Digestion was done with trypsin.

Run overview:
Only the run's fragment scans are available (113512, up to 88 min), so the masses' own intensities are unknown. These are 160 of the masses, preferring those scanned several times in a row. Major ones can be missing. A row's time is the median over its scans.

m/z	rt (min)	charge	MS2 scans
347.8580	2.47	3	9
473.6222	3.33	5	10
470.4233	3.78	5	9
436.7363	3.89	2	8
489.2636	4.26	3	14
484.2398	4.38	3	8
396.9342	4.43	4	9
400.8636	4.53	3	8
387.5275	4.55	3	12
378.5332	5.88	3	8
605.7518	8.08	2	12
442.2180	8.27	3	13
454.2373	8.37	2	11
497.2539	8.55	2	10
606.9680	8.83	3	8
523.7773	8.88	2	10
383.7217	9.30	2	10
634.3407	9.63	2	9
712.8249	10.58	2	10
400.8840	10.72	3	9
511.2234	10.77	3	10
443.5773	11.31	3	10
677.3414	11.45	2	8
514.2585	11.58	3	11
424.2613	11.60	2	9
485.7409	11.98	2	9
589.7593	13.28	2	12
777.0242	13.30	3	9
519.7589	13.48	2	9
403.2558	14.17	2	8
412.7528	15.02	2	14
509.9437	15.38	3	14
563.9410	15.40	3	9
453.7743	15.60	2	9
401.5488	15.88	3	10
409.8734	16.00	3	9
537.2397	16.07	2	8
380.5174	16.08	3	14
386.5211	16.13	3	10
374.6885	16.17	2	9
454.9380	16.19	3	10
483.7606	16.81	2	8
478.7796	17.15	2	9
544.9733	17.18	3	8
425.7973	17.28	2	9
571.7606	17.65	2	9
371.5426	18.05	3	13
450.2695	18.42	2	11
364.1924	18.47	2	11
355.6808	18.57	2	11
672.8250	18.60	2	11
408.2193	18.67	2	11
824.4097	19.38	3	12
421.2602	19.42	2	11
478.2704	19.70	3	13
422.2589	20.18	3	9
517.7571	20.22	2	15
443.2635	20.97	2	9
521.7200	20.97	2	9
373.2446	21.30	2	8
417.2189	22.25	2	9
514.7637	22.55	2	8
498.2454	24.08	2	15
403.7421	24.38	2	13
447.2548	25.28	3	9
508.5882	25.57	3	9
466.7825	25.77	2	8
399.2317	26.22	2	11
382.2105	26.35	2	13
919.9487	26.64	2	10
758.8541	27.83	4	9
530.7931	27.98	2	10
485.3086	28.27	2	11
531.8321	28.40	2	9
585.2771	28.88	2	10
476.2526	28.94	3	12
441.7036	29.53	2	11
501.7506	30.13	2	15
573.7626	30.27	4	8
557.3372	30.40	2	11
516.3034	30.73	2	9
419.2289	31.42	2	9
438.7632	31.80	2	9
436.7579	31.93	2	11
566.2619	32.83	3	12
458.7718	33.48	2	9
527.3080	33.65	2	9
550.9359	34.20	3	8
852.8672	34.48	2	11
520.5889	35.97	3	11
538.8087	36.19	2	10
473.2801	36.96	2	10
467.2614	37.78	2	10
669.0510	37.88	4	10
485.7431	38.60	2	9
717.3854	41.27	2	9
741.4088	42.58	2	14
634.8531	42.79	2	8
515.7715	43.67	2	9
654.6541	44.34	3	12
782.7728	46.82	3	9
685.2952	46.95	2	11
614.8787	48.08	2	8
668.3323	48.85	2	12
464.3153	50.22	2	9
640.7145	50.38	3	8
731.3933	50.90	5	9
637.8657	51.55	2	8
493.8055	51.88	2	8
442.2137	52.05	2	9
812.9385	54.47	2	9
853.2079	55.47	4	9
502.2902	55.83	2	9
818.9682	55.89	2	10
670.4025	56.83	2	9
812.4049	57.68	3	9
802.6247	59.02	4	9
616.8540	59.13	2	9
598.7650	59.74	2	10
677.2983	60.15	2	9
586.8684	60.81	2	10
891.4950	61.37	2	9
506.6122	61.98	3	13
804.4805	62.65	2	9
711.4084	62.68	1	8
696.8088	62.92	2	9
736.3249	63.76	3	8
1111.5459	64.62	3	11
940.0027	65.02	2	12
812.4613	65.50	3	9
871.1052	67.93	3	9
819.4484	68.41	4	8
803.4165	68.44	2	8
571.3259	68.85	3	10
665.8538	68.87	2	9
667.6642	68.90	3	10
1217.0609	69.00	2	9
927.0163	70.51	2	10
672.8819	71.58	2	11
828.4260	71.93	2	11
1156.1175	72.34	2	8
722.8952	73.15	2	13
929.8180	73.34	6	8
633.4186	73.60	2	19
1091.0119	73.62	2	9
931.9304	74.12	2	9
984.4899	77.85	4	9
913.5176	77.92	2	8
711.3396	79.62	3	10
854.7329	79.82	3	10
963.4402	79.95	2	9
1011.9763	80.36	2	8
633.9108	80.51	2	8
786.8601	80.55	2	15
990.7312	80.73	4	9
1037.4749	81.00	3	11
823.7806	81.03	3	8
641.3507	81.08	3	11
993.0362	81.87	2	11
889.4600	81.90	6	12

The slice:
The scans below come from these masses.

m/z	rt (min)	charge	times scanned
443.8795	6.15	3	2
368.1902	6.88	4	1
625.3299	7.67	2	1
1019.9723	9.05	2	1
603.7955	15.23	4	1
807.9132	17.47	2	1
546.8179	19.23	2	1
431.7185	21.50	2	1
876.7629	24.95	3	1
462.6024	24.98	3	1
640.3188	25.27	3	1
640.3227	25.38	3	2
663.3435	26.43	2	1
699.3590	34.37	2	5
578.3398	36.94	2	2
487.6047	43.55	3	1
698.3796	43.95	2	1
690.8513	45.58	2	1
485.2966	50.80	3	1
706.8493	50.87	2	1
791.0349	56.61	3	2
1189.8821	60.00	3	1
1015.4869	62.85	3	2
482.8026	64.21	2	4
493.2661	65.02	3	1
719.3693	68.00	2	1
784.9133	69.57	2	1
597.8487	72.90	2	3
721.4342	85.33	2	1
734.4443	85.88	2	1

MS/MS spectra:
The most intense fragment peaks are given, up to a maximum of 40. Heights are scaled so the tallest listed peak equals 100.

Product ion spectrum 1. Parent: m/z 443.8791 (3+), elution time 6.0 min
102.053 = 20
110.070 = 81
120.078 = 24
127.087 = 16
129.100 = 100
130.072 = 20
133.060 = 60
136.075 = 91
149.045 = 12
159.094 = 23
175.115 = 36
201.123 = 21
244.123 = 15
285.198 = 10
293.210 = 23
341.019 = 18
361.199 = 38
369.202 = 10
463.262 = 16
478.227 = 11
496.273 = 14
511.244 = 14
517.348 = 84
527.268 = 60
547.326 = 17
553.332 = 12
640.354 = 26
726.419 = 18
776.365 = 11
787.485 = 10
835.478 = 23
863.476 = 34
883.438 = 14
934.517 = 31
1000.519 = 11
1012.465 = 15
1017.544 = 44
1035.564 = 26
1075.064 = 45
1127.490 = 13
Annotated peaks:
110.070: H immonium
527.268: y5
640.354: y6
201.123: a2
1012.465: y9
883.438: y8
369.202: y3
ID: LDSENELGTGHR isolated at M+2 - likely, 80%; else something unlisted - unlikely, 20%

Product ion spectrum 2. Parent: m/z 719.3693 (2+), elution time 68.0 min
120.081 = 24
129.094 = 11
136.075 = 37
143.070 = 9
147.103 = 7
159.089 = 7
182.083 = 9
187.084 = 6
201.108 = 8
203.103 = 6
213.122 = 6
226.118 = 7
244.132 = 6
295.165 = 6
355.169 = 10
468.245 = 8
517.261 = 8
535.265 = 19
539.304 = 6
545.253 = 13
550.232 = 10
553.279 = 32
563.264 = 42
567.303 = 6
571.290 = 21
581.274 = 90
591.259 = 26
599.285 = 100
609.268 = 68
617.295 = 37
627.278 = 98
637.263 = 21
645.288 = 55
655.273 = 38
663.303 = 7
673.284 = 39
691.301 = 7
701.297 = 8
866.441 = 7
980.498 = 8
Annotated peaks: no assignments
ID: no confident match

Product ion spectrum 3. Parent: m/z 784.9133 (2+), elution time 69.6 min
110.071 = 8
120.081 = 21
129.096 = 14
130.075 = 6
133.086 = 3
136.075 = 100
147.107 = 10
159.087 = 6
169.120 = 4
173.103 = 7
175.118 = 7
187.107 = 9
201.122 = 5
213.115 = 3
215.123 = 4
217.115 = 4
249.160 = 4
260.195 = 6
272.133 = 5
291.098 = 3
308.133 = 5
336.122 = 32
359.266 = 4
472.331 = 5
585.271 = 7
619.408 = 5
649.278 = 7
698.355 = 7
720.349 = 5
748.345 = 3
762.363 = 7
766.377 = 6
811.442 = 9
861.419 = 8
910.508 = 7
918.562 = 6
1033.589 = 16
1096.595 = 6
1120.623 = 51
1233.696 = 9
Annotated peaks:
136.075: Y immonium
1120.623: y10
336.122: b3
120.081: F immonium
1033.589: y9
1233.696: y11
260.195: y2
918.562: y8
201.122: int(IS)
619.408: y5
359.266: y3
ID: DGYISN(+0.98)GELFIVLK - confident, 99%

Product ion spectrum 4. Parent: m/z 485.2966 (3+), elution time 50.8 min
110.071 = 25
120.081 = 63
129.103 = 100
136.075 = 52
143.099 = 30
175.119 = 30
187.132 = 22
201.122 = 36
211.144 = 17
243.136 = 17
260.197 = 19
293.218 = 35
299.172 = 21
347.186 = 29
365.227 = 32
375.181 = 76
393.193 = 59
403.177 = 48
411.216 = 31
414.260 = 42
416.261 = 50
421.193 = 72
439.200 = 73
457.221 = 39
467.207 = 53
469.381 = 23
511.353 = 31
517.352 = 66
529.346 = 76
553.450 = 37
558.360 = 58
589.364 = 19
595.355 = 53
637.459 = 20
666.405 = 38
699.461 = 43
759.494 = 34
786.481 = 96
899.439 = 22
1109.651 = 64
Annotated peaks:
786.481: y7
529.346: y4
416.261: y3
175.119: y1
ID: TKDPLLSGLIQLR - probable, 90%

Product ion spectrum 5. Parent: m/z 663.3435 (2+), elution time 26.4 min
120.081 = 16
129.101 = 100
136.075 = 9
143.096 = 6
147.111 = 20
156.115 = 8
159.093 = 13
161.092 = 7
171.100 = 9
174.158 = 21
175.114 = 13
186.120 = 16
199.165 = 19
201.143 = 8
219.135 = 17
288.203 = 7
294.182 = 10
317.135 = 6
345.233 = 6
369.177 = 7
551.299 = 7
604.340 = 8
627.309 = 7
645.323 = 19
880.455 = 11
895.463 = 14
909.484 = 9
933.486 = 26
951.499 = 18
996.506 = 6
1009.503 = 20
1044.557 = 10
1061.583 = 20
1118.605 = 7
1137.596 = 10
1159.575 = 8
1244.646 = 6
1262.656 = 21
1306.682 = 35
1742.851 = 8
Annotated peaks:
129.101: y1-H2O
1009.503: y8
147.111: y1
120.081: F immonium
159.093: W immonium
880.455: y7
294.182: y2
1137.596: y9
551.299: y4
161.092: a2
ID: TSKEDTIAWFK - confident, 99%

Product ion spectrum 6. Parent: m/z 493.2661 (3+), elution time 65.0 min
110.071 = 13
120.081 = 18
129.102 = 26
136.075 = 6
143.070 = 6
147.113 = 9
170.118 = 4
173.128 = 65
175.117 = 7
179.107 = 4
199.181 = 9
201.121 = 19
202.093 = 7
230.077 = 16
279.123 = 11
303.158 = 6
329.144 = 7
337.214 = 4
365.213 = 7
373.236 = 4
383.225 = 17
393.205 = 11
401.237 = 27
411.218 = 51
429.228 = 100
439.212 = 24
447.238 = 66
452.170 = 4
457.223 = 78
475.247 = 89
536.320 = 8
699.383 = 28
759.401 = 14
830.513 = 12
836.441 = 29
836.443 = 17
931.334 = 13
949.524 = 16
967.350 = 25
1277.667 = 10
Annotated peaks:
173.128: a2
836.441: y6
699.383: y5
201.121: b2
120.081: F immonium
949.524: y7
110.071: H immonium
1277.667: y10
536.320: y4
175.117: y1
329.144: int(NDV)
136.075: Y immonium
ID: SINDVLHYFITR - confident, 99%

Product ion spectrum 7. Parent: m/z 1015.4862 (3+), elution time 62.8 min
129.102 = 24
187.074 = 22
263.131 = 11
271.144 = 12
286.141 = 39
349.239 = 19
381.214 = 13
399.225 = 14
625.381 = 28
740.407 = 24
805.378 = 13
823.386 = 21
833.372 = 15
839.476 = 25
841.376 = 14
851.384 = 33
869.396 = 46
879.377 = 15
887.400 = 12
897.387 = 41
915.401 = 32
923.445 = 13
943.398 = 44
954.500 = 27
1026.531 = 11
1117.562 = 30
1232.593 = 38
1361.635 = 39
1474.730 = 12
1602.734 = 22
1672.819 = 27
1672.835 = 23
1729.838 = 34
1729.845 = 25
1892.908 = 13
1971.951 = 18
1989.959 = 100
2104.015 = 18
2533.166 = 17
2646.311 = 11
Annotated peaks:
1989.959: y17
1361.635: y11
286.141: b3
1232.593: y10
1729.838: y15
1117.562: y9
625.381: y5
1672.819: y14
954.500: y8
839.476: y7
740.407: y6
187.074: b2
2104.015: y18
1971.951: y17-H2O
2533.166: y22
399.225: b4
923.445: b9-H2O
1892.908: y16
381.214: b4-H2O
1474.730: y12
ID: EGVLLDANENPYGPTLEDYDVDSLLHR - confident, 99%

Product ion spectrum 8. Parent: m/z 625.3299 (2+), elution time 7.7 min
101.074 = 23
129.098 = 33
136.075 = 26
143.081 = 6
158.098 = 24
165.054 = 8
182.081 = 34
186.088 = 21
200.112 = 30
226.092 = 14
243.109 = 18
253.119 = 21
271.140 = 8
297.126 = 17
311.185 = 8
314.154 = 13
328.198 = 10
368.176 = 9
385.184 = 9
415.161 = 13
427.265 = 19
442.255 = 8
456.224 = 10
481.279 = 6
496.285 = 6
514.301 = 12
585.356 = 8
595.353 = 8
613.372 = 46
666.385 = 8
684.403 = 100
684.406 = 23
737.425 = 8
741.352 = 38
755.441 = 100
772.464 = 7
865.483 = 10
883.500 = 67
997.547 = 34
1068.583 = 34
Annotated peaks:
684.403: b7
755.441: b8
883.500: b9
613.372: b6
182.081: y1
1068.583: b11
997.547: b10
136.075: Y immonium
186.088: int(NA)
253.119: y2
427.265: b4
243.109: int(QN)
514.301: b5
328.198: b3
865.483: b9-H2O
385.184: int(AAQN)
737.425: b8-H2O
666.385: b7-H2O
595.353: b6-H2O
442.255: b9²⁺
271.140: int(AAQ)
496.285: b5-H2O
143.081: int(AA)
ID: KAQVSVAAQNAY - confident, 99%

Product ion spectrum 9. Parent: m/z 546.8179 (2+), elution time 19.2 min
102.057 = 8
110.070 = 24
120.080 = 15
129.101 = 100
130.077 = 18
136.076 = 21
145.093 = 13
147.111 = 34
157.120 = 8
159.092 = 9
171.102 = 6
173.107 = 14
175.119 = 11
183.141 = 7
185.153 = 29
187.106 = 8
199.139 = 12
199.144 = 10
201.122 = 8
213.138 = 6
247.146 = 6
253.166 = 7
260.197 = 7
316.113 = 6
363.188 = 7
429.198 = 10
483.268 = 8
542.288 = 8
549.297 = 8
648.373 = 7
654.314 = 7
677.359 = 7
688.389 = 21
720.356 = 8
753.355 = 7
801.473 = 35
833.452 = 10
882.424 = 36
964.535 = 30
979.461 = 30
Annotated peaks:
129.101: y1-H2O
801.473: y7
147.111: y1
964.535: y8
136.076: Y immonium
688.389: y6
429.198: int(IGEE)
720.356: b6
102.057: E immonium
260.197: y2
316.113: int(GEE)
ID: KYIGEELLK - confident, 99%

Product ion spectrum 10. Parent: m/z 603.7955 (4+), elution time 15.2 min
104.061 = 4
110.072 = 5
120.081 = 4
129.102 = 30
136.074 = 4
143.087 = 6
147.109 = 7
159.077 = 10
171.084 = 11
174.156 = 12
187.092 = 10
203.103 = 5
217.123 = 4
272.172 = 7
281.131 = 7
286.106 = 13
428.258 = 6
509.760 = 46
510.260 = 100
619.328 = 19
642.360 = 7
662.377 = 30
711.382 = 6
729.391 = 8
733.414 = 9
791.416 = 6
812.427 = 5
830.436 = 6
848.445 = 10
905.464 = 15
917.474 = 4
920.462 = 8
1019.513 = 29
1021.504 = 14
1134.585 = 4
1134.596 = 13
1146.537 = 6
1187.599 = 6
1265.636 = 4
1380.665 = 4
Annotated peaks:
662.377: y6
1021.504: y9
729.391: b7
920.462: y8
642.360: b6
272.172: y2
791.416: y7
830.436: b8
428.258: y4
711.382: b7-H2O
1146.537: b11
812.427: b8-H2O
110.072: H immonium
1265.636: y11
917.474: b9
1134.585: y10
1380.665: y12
ID: RPSLSTSTSNDMITEEPHGVPR isolated at M+1 - confident, 99%

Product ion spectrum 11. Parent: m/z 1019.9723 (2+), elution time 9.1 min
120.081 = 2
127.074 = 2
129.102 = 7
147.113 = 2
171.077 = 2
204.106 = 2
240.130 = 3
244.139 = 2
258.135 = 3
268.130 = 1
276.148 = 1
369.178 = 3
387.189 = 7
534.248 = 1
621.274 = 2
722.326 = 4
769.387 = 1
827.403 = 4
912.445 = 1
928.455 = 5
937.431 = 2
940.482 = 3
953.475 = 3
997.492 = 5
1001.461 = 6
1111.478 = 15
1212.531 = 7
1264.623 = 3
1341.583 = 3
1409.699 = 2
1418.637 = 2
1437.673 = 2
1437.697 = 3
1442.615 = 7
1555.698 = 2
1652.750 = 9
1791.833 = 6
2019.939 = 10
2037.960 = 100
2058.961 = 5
Annotated peaks:
1111.478: y9
1652.750: y14
387.189: b3
129.102: y1-H2O
1442.615: y12
1212.531: y10
928.455: b8
827.403: b7
722.326: y6
1341.583: y11
369.178: b3-H2O
240.130: b2-H2O
621.274: y5
147.113: y1
1555.698: y13
534.248: y4
ID: KEEPITETPYETSEEEK - confident, 99%

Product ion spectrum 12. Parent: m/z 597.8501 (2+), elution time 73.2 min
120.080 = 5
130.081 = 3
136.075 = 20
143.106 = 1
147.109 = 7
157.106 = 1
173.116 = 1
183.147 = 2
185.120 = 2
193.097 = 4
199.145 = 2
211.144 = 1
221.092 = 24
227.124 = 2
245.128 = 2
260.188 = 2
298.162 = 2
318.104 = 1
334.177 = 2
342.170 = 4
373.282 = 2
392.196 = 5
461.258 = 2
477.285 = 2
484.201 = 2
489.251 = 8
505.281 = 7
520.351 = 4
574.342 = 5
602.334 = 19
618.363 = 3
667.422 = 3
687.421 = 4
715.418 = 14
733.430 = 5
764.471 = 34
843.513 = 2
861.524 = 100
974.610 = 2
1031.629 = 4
Annotated peaks:
861.524: y7
764.471: y6
221.092: b2
136.075: Y immonium
602.334: int(PPFFL)
715.418: int(PPFFLI)
489.251: int(PPFF)
505.281: int(PFFL)
392.196: int(PFF)
120.080: F immonium
193.097: a2
1031.629: y9
520.351: y4
618.363: int(PFFLI)
667.422: y5
974.610: y8
334.177: b3
245.128: int(PF)
373.282: y3
211.144: int(LP)
ID: YGLPPFFLIK - confident, 99%

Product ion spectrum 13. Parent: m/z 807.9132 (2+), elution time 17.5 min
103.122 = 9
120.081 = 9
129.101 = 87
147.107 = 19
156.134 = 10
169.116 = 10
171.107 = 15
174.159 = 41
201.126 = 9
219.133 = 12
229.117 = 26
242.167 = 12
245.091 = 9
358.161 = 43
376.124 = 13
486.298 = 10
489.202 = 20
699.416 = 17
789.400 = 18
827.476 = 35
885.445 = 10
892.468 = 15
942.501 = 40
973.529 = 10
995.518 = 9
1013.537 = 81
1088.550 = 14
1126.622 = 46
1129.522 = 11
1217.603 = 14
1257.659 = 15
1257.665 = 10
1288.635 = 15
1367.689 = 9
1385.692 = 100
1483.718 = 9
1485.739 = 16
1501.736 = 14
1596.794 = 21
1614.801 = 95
Annotated peaks:
129.101: y1-H2O
1013.537: y9
1126.622: y10
358.161: b3
942.501: y8
827.476: y7
229.117: b2
489.202: b4
699.416: y6
1257.659: y11
1501.736: y13
1129.522: b10
486.298: y4
995.518: y9-H2O
201.126: a2
1483.718: y13-H2O
ID: LDEMLADQGRPLEK - confident, 99%

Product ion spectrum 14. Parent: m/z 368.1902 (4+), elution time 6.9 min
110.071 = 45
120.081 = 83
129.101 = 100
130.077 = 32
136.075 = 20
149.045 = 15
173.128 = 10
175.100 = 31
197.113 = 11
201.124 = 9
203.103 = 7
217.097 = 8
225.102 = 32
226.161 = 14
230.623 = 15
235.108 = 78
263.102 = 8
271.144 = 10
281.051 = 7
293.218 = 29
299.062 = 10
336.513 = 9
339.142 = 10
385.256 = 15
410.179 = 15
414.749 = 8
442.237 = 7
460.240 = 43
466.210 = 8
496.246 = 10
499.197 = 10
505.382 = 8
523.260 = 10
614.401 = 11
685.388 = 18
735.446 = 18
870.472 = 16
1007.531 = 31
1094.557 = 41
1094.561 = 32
Annotated peaks:
129.101: y1-H2O
120.081: F immonium
235.108: a2
110.071: H immonium
460.240: y4
1094.561: y10
1007.531: y9
685.388: y6
870.472: y8
410.179: int(SHNA)
230.623: y4²⁺
173.128: int(LS-CO)
339.142: int(SHN)
201.124: int(LS)
336.513: y9³⁺
263.102: b2
ID: DFLSHNAPKPSEK - confident, 99%

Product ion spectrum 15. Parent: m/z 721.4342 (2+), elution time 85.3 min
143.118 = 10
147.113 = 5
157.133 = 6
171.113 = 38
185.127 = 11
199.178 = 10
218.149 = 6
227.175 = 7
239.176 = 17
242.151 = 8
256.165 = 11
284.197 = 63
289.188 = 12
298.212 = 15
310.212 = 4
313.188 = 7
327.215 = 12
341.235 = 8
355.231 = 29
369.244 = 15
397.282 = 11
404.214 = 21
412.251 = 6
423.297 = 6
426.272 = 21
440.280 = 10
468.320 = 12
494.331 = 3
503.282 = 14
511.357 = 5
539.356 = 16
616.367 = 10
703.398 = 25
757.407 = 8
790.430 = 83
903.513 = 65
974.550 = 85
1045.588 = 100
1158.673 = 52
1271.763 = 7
Annotated peaks:
1045.588: y11
974.550: y10
790.430: y8
903.513: y9
284.197: b3
1158.673: y12
171.113: b2
703.398: y7
404.214: y4
539.356: b6
298.212: int(AIL)
503.282: y5
468.320: b5
289.188: y3
185.127: int(AI)
256.165: int(LAA)
397.282: b4
199.178: int(IL-CO)
616.367: y6
143.118: a2
1271.763: y13
227.175: int(IL)
157.133: int(AI-CO)
218.149: y2
147.113: y1
511.357: a6
ID: VAILAAISSLVDAAK - confident, 99%

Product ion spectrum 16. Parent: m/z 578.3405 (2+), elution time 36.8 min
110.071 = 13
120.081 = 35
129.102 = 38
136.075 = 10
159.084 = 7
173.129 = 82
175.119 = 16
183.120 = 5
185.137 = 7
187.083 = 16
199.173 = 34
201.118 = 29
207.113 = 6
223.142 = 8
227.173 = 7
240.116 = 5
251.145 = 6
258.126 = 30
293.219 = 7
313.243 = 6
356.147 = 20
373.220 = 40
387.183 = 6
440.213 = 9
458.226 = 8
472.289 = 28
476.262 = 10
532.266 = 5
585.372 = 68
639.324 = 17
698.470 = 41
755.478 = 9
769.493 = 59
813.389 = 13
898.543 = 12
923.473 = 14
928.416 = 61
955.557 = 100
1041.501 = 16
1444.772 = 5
Annotated peaks:
955.557: y9
173.129: a2
585.372: y5
769.493: y7
373.220: y3
472.289: y4
175.119: y1
898.543: y8
440.213: b5-H2O
458.226: b5
227.173: int(IL)
387.183: b4
ID: SLGEAILVPTR - confident, 99%

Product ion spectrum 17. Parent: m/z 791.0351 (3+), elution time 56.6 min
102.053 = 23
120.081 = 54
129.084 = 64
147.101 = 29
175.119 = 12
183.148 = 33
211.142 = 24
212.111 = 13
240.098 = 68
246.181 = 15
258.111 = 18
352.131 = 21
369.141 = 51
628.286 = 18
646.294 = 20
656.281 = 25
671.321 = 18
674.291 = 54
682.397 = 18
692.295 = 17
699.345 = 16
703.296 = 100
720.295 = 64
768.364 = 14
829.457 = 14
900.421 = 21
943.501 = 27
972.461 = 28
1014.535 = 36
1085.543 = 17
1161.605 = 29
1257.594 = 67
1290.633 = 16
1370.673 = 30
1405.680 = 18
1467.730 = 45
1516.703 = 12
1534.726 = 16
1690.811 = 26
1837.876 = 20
Annotated peaks:
240.098: b2-H2O
720.295: b6-H2O
120.081: F immonium
369.141: b3-H2O
1014.535: y9
1161.605: y10
943.501: y8
1690.811: y15
1837.876: y16
682.397: y6
1405.680: y12
258.111: b2
1290.633: y11
1534.726: y13
246.181: y2
829.457: y7
1516.703: y13-H2O
ID: EQEFFGVEDEFANFHEAVVK - confident, 99%

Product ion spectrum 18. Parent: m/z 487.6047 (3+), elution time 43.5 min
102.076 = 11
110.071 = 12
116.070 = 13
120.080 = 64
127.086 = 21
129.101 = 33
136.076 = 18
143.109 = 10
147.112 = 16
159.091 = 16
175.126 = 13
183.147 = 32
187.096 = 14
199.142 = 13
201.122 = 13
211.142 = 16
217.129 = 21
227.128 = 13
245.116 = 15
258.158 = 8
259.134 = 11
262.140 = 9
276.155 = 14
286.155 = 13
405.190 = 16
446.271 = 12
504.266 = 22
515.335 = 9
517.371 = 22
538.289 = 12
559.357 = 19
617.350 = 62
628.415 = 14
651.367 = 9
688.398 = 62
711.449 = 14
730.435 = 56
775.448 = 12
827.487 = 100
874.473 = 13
Annotated peaks:
129.101: y1-H2O
504.266: y8²⁺
136.076: Y immonium
147.112: y1
245.116: y2-NH3
201.122: a2
538.289: y4
651.367: y5
262.140: y2
ID: DLKPENILYLDK - likely, 80%; else something unlisted - unlikely, 20%

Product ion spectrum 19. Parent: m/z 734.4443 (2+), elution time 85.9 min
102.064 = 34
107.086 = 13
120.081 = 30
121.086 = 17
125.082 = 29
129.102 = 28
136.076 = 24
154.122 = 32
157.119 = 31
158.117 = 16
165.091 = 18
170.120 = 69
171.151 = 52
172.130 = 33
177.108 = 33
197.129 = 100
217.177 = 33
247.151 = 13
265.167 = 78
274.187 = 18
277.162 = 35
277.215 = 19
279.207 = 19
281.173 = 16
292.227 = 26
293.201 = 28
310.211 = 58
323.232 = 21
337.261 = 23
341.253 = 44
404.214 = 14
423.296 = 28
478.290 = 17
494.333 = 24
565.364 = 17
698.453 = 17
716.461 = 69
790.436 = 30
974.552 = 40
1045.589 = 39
Compared with scan 15, this peptide measures about 26.02 Da heavier. The peaks in common include scan 15's y4, y8, y10 and y11. Moved by the same mass: scan 15's b2 to 197.129, b3 to 310.211, b4 to 423.296, b5 to 494.333, b6 to 565.364.
Annotated peaks:
197.129: b2
310.211: b3
974.552: y10
1045.589: y11
790.436: y8
129.102: y1-H2O
423.296: b4
494.333: b5
565.364: b6
404.214: y4
ID: (+26.02)-VAILAAISSLVDAAK - probable, 85%; else something unlisted - unlikely, 15%

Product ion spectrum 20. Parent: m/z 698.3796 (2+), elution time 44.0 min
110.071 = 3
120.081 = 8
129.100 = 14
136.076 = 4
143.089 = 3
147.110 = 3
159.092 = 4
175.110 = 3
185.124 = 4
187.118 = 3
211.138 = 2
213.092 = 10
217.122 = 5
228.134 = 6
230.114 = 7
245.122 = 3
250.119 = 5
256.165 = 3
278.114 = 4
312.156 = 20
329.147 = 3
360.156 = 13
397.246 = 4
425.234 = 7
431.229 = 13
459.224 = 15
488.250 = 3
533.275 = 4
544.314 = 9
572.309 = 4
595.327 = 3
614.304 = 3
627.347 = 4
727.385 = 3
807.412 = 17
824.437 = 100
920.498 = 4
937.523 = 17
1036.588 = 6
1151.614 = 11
Annotated peaks:
824.437: y7
312.156: int(PDV)
807.412: y7-NH3
937.523: y8
459.224: b4
360.156: b3
431.229: a4
1151.614: y10
544.314: a5
120.081: F immonium
230.114: y2
1036.588: y9
228.134: int(LN)
572.309: b5
920.498: y8-NH3
595.327: int(PLNNR)
727.385: y6
614.304: y5
ID: FPDVIPLNNRPN - probable, 90%

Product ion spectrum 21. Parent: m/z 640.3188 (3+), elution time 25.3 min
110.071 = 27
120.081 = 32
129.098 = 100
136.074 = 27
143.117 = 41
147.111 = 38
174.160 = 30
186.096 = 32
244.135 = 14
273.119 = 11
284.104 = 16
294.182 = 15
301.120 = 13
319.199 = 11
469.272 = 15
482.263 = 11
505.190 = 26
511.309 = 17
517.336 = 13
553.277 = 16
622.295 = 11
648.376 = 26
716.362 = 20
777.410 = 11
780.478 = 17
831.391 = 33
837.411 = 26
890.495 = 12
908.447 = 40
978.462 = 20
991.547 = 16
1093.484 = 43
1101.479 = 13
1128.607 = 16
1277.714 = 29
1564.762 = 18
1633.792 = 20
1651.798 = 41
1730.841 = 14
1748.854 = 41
Annotated peaks:
143.117: a2
1748.854: y16
1651.798: y15
147.111: y1
120.081: F immonium
110.071: H immonium
136.074: Y immonium
648.376: y6
1633.792: y15-H2O
1564.762: y14
991.547: y9
1128.607: y10
294.182: y2
1730.841: y16-H2O
890.495: y8
777.410: y7
ID: AVPSGESYHTIEPGTVFK - probable, 90%

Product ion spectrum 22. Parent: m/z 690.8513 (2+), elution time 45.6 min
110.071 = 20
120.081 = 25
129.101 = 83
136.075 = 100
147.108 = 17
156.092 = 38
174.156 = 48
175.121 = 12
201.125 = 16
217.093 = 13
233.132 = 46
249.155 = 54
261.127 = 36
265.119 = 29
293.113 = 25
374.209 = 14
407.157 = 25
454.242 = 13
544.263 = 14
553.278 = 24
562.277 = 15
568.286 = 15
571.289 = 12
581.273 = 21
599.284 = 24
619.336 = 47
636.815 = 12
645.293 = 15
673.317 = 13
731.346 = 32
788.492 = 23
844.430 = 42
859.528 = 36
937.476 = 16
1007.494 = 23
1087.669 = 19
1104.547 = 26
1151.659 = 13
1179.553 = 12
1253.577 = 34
Annotated peaks:
136.075: Y immonium
844.430: y7
731.346: y6
1104.547: y9
1007.494: y8
110.071: H immonium
568.286: y5
374.209: b3
544.263: y9-NH3²⁺
454.242: y4
ID: YIPYLYNGLQH - confident, 99%

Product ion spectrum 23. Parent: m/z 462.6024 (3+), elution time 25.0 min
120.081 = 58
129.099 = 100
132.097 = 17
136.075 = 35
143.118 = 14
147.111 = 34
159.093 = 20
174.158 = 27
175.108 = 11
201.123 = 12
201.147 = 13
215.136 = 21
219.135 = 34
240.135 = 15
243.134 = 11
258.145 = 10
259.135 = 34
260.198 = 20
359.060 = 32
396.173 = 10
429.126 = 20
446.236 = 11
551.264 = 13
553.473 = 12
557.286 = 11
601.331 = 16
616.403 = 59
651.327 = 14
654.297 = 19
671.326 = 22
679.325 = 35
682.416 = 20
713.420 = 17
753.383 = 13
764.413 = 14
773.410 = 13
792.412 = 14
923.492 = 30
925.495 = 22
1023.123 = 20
Annotated peaks:
616.403: y6
147.111: y1
671.326: b5
260.198: y2
159.093: W immonium
654.297: b5-NH3
240.135: int(GSL-H2O)
557.286: b4
258.145: int(GSL)
ID: KNWQNVGSLVIK - probable, 90%

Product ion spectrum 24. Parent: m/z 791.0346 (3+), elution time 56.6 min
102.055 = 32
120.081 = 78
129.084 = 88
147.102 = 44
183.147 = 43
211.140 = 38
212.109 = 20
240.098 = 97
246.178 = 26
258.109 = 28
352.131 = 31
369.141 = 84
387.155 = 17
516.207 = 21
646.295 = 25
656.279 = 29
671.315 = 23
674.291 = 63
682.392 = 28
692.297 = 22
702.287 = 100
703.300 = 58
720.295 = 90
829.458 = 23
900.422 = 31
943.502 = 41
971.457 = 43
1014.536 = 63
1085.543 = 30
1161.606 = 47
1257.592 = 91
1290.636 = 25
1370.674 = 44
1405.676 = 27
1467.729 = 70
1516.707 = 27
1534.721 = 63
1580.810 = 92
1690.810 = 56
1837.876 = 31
The same precursor as scan 17 and at about the same time. The peaks in common include that scan's y7, y8, y9, y10, y12, y13, y15 and y16.
Annotated peaks:
240.098: b2-H2O
720.295: b6-H2O
369.141: b3-H2O
120.081: F immonium
1534.721: y13
1014.536: y9
1690.810: y15
1161.606: y10
943.502: y8
102.055: a1
1837.876: y16
682.392: y6
258.109: b2
1516.707: y13-H2O
1405.676: y12
829.458: y7
516.207: b4-H2O
387.155: b3
ID: EQEFFGVEDEFANFHEAVVK - confident, 99%

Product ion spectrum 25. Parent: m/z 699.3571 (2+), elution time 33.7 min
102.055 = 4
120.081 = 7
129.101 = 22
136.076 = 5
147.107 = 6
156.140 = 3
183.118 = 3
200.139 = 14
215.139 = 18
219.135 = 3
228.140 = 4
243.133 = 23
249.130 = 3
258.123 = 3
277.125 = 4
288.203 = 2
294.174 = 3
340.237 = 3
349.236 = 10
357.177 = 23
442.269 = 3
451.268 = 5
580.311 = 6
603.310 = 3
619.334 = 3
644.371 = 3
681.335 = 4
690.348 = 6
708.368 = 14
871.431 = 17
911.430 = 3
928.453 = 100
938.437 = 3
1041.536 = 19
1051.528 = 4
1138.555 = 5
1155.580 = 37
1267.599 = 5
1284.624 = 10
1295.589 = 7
Annotated peaks:
928.453: y7
1155.580: y9
243.133: b2
357.177: b3
1041.536: y8
215.139: a2
871.431: y6
708.368: y5
1284.624: y10
580.311: y4
690.348: b6
1267.599: y10-NH3
451.268: y3
1138.555: y9-NH3
136.076: Y immonium
102.055: E immonium
911.430: y7-NH3
288.203: y2
ID: IENIGYQEYLR - confident, 99%

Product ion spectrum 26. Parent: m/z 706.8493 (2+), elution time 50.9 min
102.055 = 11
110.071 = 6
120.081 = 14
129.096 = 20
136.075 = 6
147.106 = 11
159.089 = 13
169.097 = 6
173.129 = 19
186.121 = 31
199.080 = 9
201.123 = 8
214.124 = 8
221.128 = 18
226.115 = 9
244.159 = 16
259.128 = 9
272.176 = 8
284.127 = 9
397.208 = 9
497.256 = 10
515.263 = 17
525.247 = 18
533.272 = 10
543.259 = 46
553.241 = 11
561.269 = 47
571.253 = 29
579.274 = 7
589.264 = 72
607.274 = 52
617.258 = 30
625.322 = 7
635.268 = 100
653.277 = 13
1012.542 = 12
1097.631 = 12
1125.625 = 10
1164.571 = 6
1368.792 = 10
Annotated peaks:
221.128: a2
120.081: F immonium
159.089: W immonium
102.055: E immonium
1164.571: y9
ID: TFNAEQIEWFK - possible, 55%; else something unlisted - possible, 45%

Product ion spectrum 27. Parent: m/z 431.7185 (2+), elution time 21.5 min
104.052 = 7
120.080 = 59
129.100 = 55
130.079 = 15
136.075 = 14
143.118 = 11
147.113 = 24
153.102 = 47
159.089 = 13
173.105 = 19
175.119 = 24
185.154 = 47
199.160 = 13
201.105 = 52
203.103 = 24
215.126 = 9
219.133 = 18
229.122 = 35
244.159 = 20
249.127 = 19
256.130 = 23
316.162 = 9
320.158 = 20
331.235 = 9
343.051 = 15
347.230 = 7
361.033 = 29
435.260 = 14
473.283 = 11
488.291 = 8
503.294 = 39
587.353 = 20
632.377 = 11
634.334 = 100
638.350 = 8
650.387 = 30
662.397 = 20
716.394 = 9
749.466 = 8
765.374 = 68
Annotated peaks:
634.334: y6
765.374: y7
201.105: a2
503.294: y5
175.119: y1
215.126: y4-NH3²⁺
316.162: y3-NH3
104.052: M immonium
ID: PMMGITGR - confident, 99%

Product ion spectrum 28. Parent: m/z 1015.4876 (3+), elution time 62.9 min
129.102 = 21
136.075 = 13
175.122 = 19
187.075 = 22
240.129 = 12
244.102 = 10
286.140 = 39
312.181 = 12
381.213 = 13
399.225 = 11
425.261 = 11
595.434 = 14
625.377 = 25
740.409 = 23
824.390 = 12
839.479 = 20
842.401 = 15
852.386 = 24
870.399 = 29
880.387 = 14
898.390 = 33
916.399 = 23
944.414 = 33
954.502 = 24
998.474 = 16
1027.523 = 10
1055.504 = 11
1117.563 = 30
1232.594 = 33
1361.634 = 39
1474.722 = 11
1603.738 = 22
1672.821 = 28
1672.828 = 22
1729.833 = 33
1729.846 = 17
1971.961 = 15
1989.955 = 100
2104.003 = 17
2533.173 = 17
The same precursor as scan 7 and at about the same time. Recurring here: that scan's y10, y11, y12, y14, y15, y17, y18 and y22.
Annotated peaks:
1989.955: y17
1361.634: y11
286.140: b3
1232.594: y10
1729.833: y15
1117.563: y9
1672.821: y14
625.377: y5
954.502: y8
740.409: y6
839.479: y7
175.122: y1
2533.173: y22
2104.003: y18
1971.961: y17-H2O
136.075: Y immonium
381.213: b4-H2O
312.181: y2
1474.722: y12
399.225: b4
425.261: y3
1055.504: b10
ID: EGVLLDANENPYGPTLEDYDVDSLLHR - confident, 99%

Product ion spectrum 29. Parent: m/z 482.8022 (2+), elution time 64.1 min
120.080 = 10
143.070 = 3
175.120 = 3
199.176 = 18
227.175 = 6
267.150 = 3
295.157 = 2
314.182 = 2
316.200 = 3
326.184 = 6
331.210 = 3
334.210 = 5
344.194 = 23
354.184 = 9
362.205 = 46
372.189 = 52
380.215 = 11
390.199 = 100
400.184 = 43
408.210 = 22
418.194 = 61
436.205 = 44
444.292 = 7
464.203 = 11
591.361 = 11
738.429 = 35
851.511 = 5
Annotated peaks:
738.429: y6
591.361: y5
120.080: F immonium
444.292: y4
227.175: b2
851.511: y7
331.210: y3
175.120: y1
314.182: y3-NH3
ID: LLFFIGVR - confident, 99%

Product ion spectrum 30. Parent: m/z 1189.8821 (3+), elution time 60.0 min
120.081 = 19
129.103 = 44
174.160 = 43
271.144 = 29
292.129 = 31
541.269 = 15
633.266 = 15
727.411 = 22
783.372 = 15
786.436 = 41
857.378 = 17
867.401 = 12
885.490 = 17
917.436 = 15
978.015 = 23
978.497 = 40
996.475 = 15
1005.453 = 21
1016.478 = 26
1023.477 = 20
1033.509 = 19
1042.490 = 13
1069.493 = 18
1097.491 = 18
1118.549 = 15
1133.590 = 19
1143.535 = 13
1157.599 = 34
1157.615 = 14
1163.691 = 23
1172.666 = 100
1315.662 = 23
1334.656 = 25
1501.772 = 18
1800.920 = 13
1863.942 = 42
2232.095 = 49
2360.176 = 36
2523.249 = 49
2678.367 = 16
Annotated peaks: no assignments
ID: none found

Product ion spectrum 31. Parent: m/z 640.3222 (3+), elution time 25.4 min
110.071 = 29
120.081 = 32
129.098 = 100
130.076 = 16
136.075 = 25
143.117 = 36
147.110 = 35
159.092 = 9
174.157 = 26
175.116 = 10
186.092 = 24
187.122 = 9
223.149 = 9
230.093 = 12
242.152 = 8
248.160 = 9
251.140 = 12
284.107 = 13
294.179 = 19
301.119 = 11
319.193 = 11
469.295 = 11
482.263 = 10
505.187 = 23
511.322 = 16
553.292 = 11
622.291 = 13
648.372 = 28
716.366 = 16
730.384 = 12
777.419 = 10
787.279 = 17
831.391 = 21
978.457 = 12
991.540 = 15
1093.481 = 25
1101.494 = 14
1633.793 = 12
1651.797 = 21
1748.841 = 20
The same precursor as scan 21 and at about the same time. The peaks in common include that scan's y2, y6, y7, y9, y15 and y16.
Annotated peaks:
143.117: a2
120.081: F immonium
110.071: H immonium
648.372: y6
136.075: Y immonium
1651.797: y15
1748.841: y16
294.179: y2
991.540: y9
1633.793: y15-H2O
777.419: y7
ID: AVPSGESYHTIEPGTVFK - probable, 90%

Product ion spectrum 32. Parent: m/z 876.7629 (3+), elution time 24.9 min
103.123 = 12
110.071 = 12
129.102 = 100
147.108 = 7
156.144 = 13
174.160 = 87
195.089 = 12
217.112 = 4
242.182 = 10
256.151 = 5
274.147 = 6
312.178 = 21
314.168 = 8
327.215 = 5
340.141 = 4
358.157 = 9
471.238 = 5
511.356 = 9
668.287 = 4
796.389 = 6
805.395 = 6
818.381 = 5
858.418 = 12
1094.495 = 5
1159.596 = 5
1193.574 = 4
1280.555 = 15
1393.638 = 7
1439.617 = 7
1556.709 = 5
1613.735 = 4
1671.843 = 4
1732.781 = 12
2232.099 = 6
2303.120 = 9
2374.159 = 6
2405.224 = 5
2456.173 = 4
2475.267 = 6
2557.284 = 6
Annotated peaks:
312.178: y2
1280.555: y10
1732.781: y14-H2O
110.071: H immonium
1393.638: y11
1094.495: y8
1556.709: y12
818.381: y6
1613.735: y13
ID: FLQVMQKHGYIGEFEYIDDHR isolated at M+3 - probable, 90%

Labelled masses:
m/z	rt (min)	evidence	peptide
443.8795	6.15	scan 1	LDSENELGTGHR isolated at M+2 (uncertain)
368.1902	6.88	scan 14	DFLSHNAPKPSEK
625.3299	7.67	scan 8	KAQVSVAAQNAY
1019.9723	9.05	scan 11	KEEPITETPYETSEEEK
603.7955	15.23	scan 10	RPSLSTSTSNDMITEEPHGVPR isolated at M+1
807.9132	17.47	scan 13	LDEMLADQGRPLEK
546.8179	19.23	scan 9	KYIGEELLK
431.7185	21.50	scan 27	PMMGITGR
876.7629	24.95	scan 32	FLQVMQKHGYIGEFEYIDDHR isolated at M+3
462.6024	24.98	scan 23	KNWQNVGSLVIK
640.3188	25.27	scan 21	AVPSGESYHTIEPGTVFK
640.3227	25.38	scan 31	AVPSGESYHTIEPGTVFK
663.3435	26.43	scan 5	TSKEDTIAWFK
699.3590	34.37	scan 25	IENIGYQEYLR
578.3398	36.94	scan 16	SLGEAILVPTR
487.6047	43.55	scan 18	DLKPENILYLDK (uncertain)
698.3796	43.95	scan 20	FPDVIPLNNRPN
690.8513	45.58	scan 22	YIPYLYNGLQH
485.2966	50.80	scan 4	TKDPLLSGLIQLR
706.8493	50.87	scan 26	TFNAEQIEWFK (uncertain)
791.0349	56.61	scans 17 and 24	EQEFFGVEDEFANFHEAVVK
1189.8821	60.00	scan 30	unknown
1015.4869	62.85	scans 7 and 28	EGVLLDANENPYGPTLEDYDVDSLLHR
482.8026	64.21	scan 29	LLFFIGVR
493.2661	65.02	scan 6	SINDVLHYFITR
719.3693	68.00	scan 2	unknown
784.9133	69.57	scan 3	DGYISN(+0.98)GELFIVLK
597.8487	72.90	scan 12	YGLPPFFLIK
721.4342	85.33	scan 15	VAILAAISSLVDAAK
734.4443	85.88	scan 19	(+26.02)-VAILAAISSLVDAAK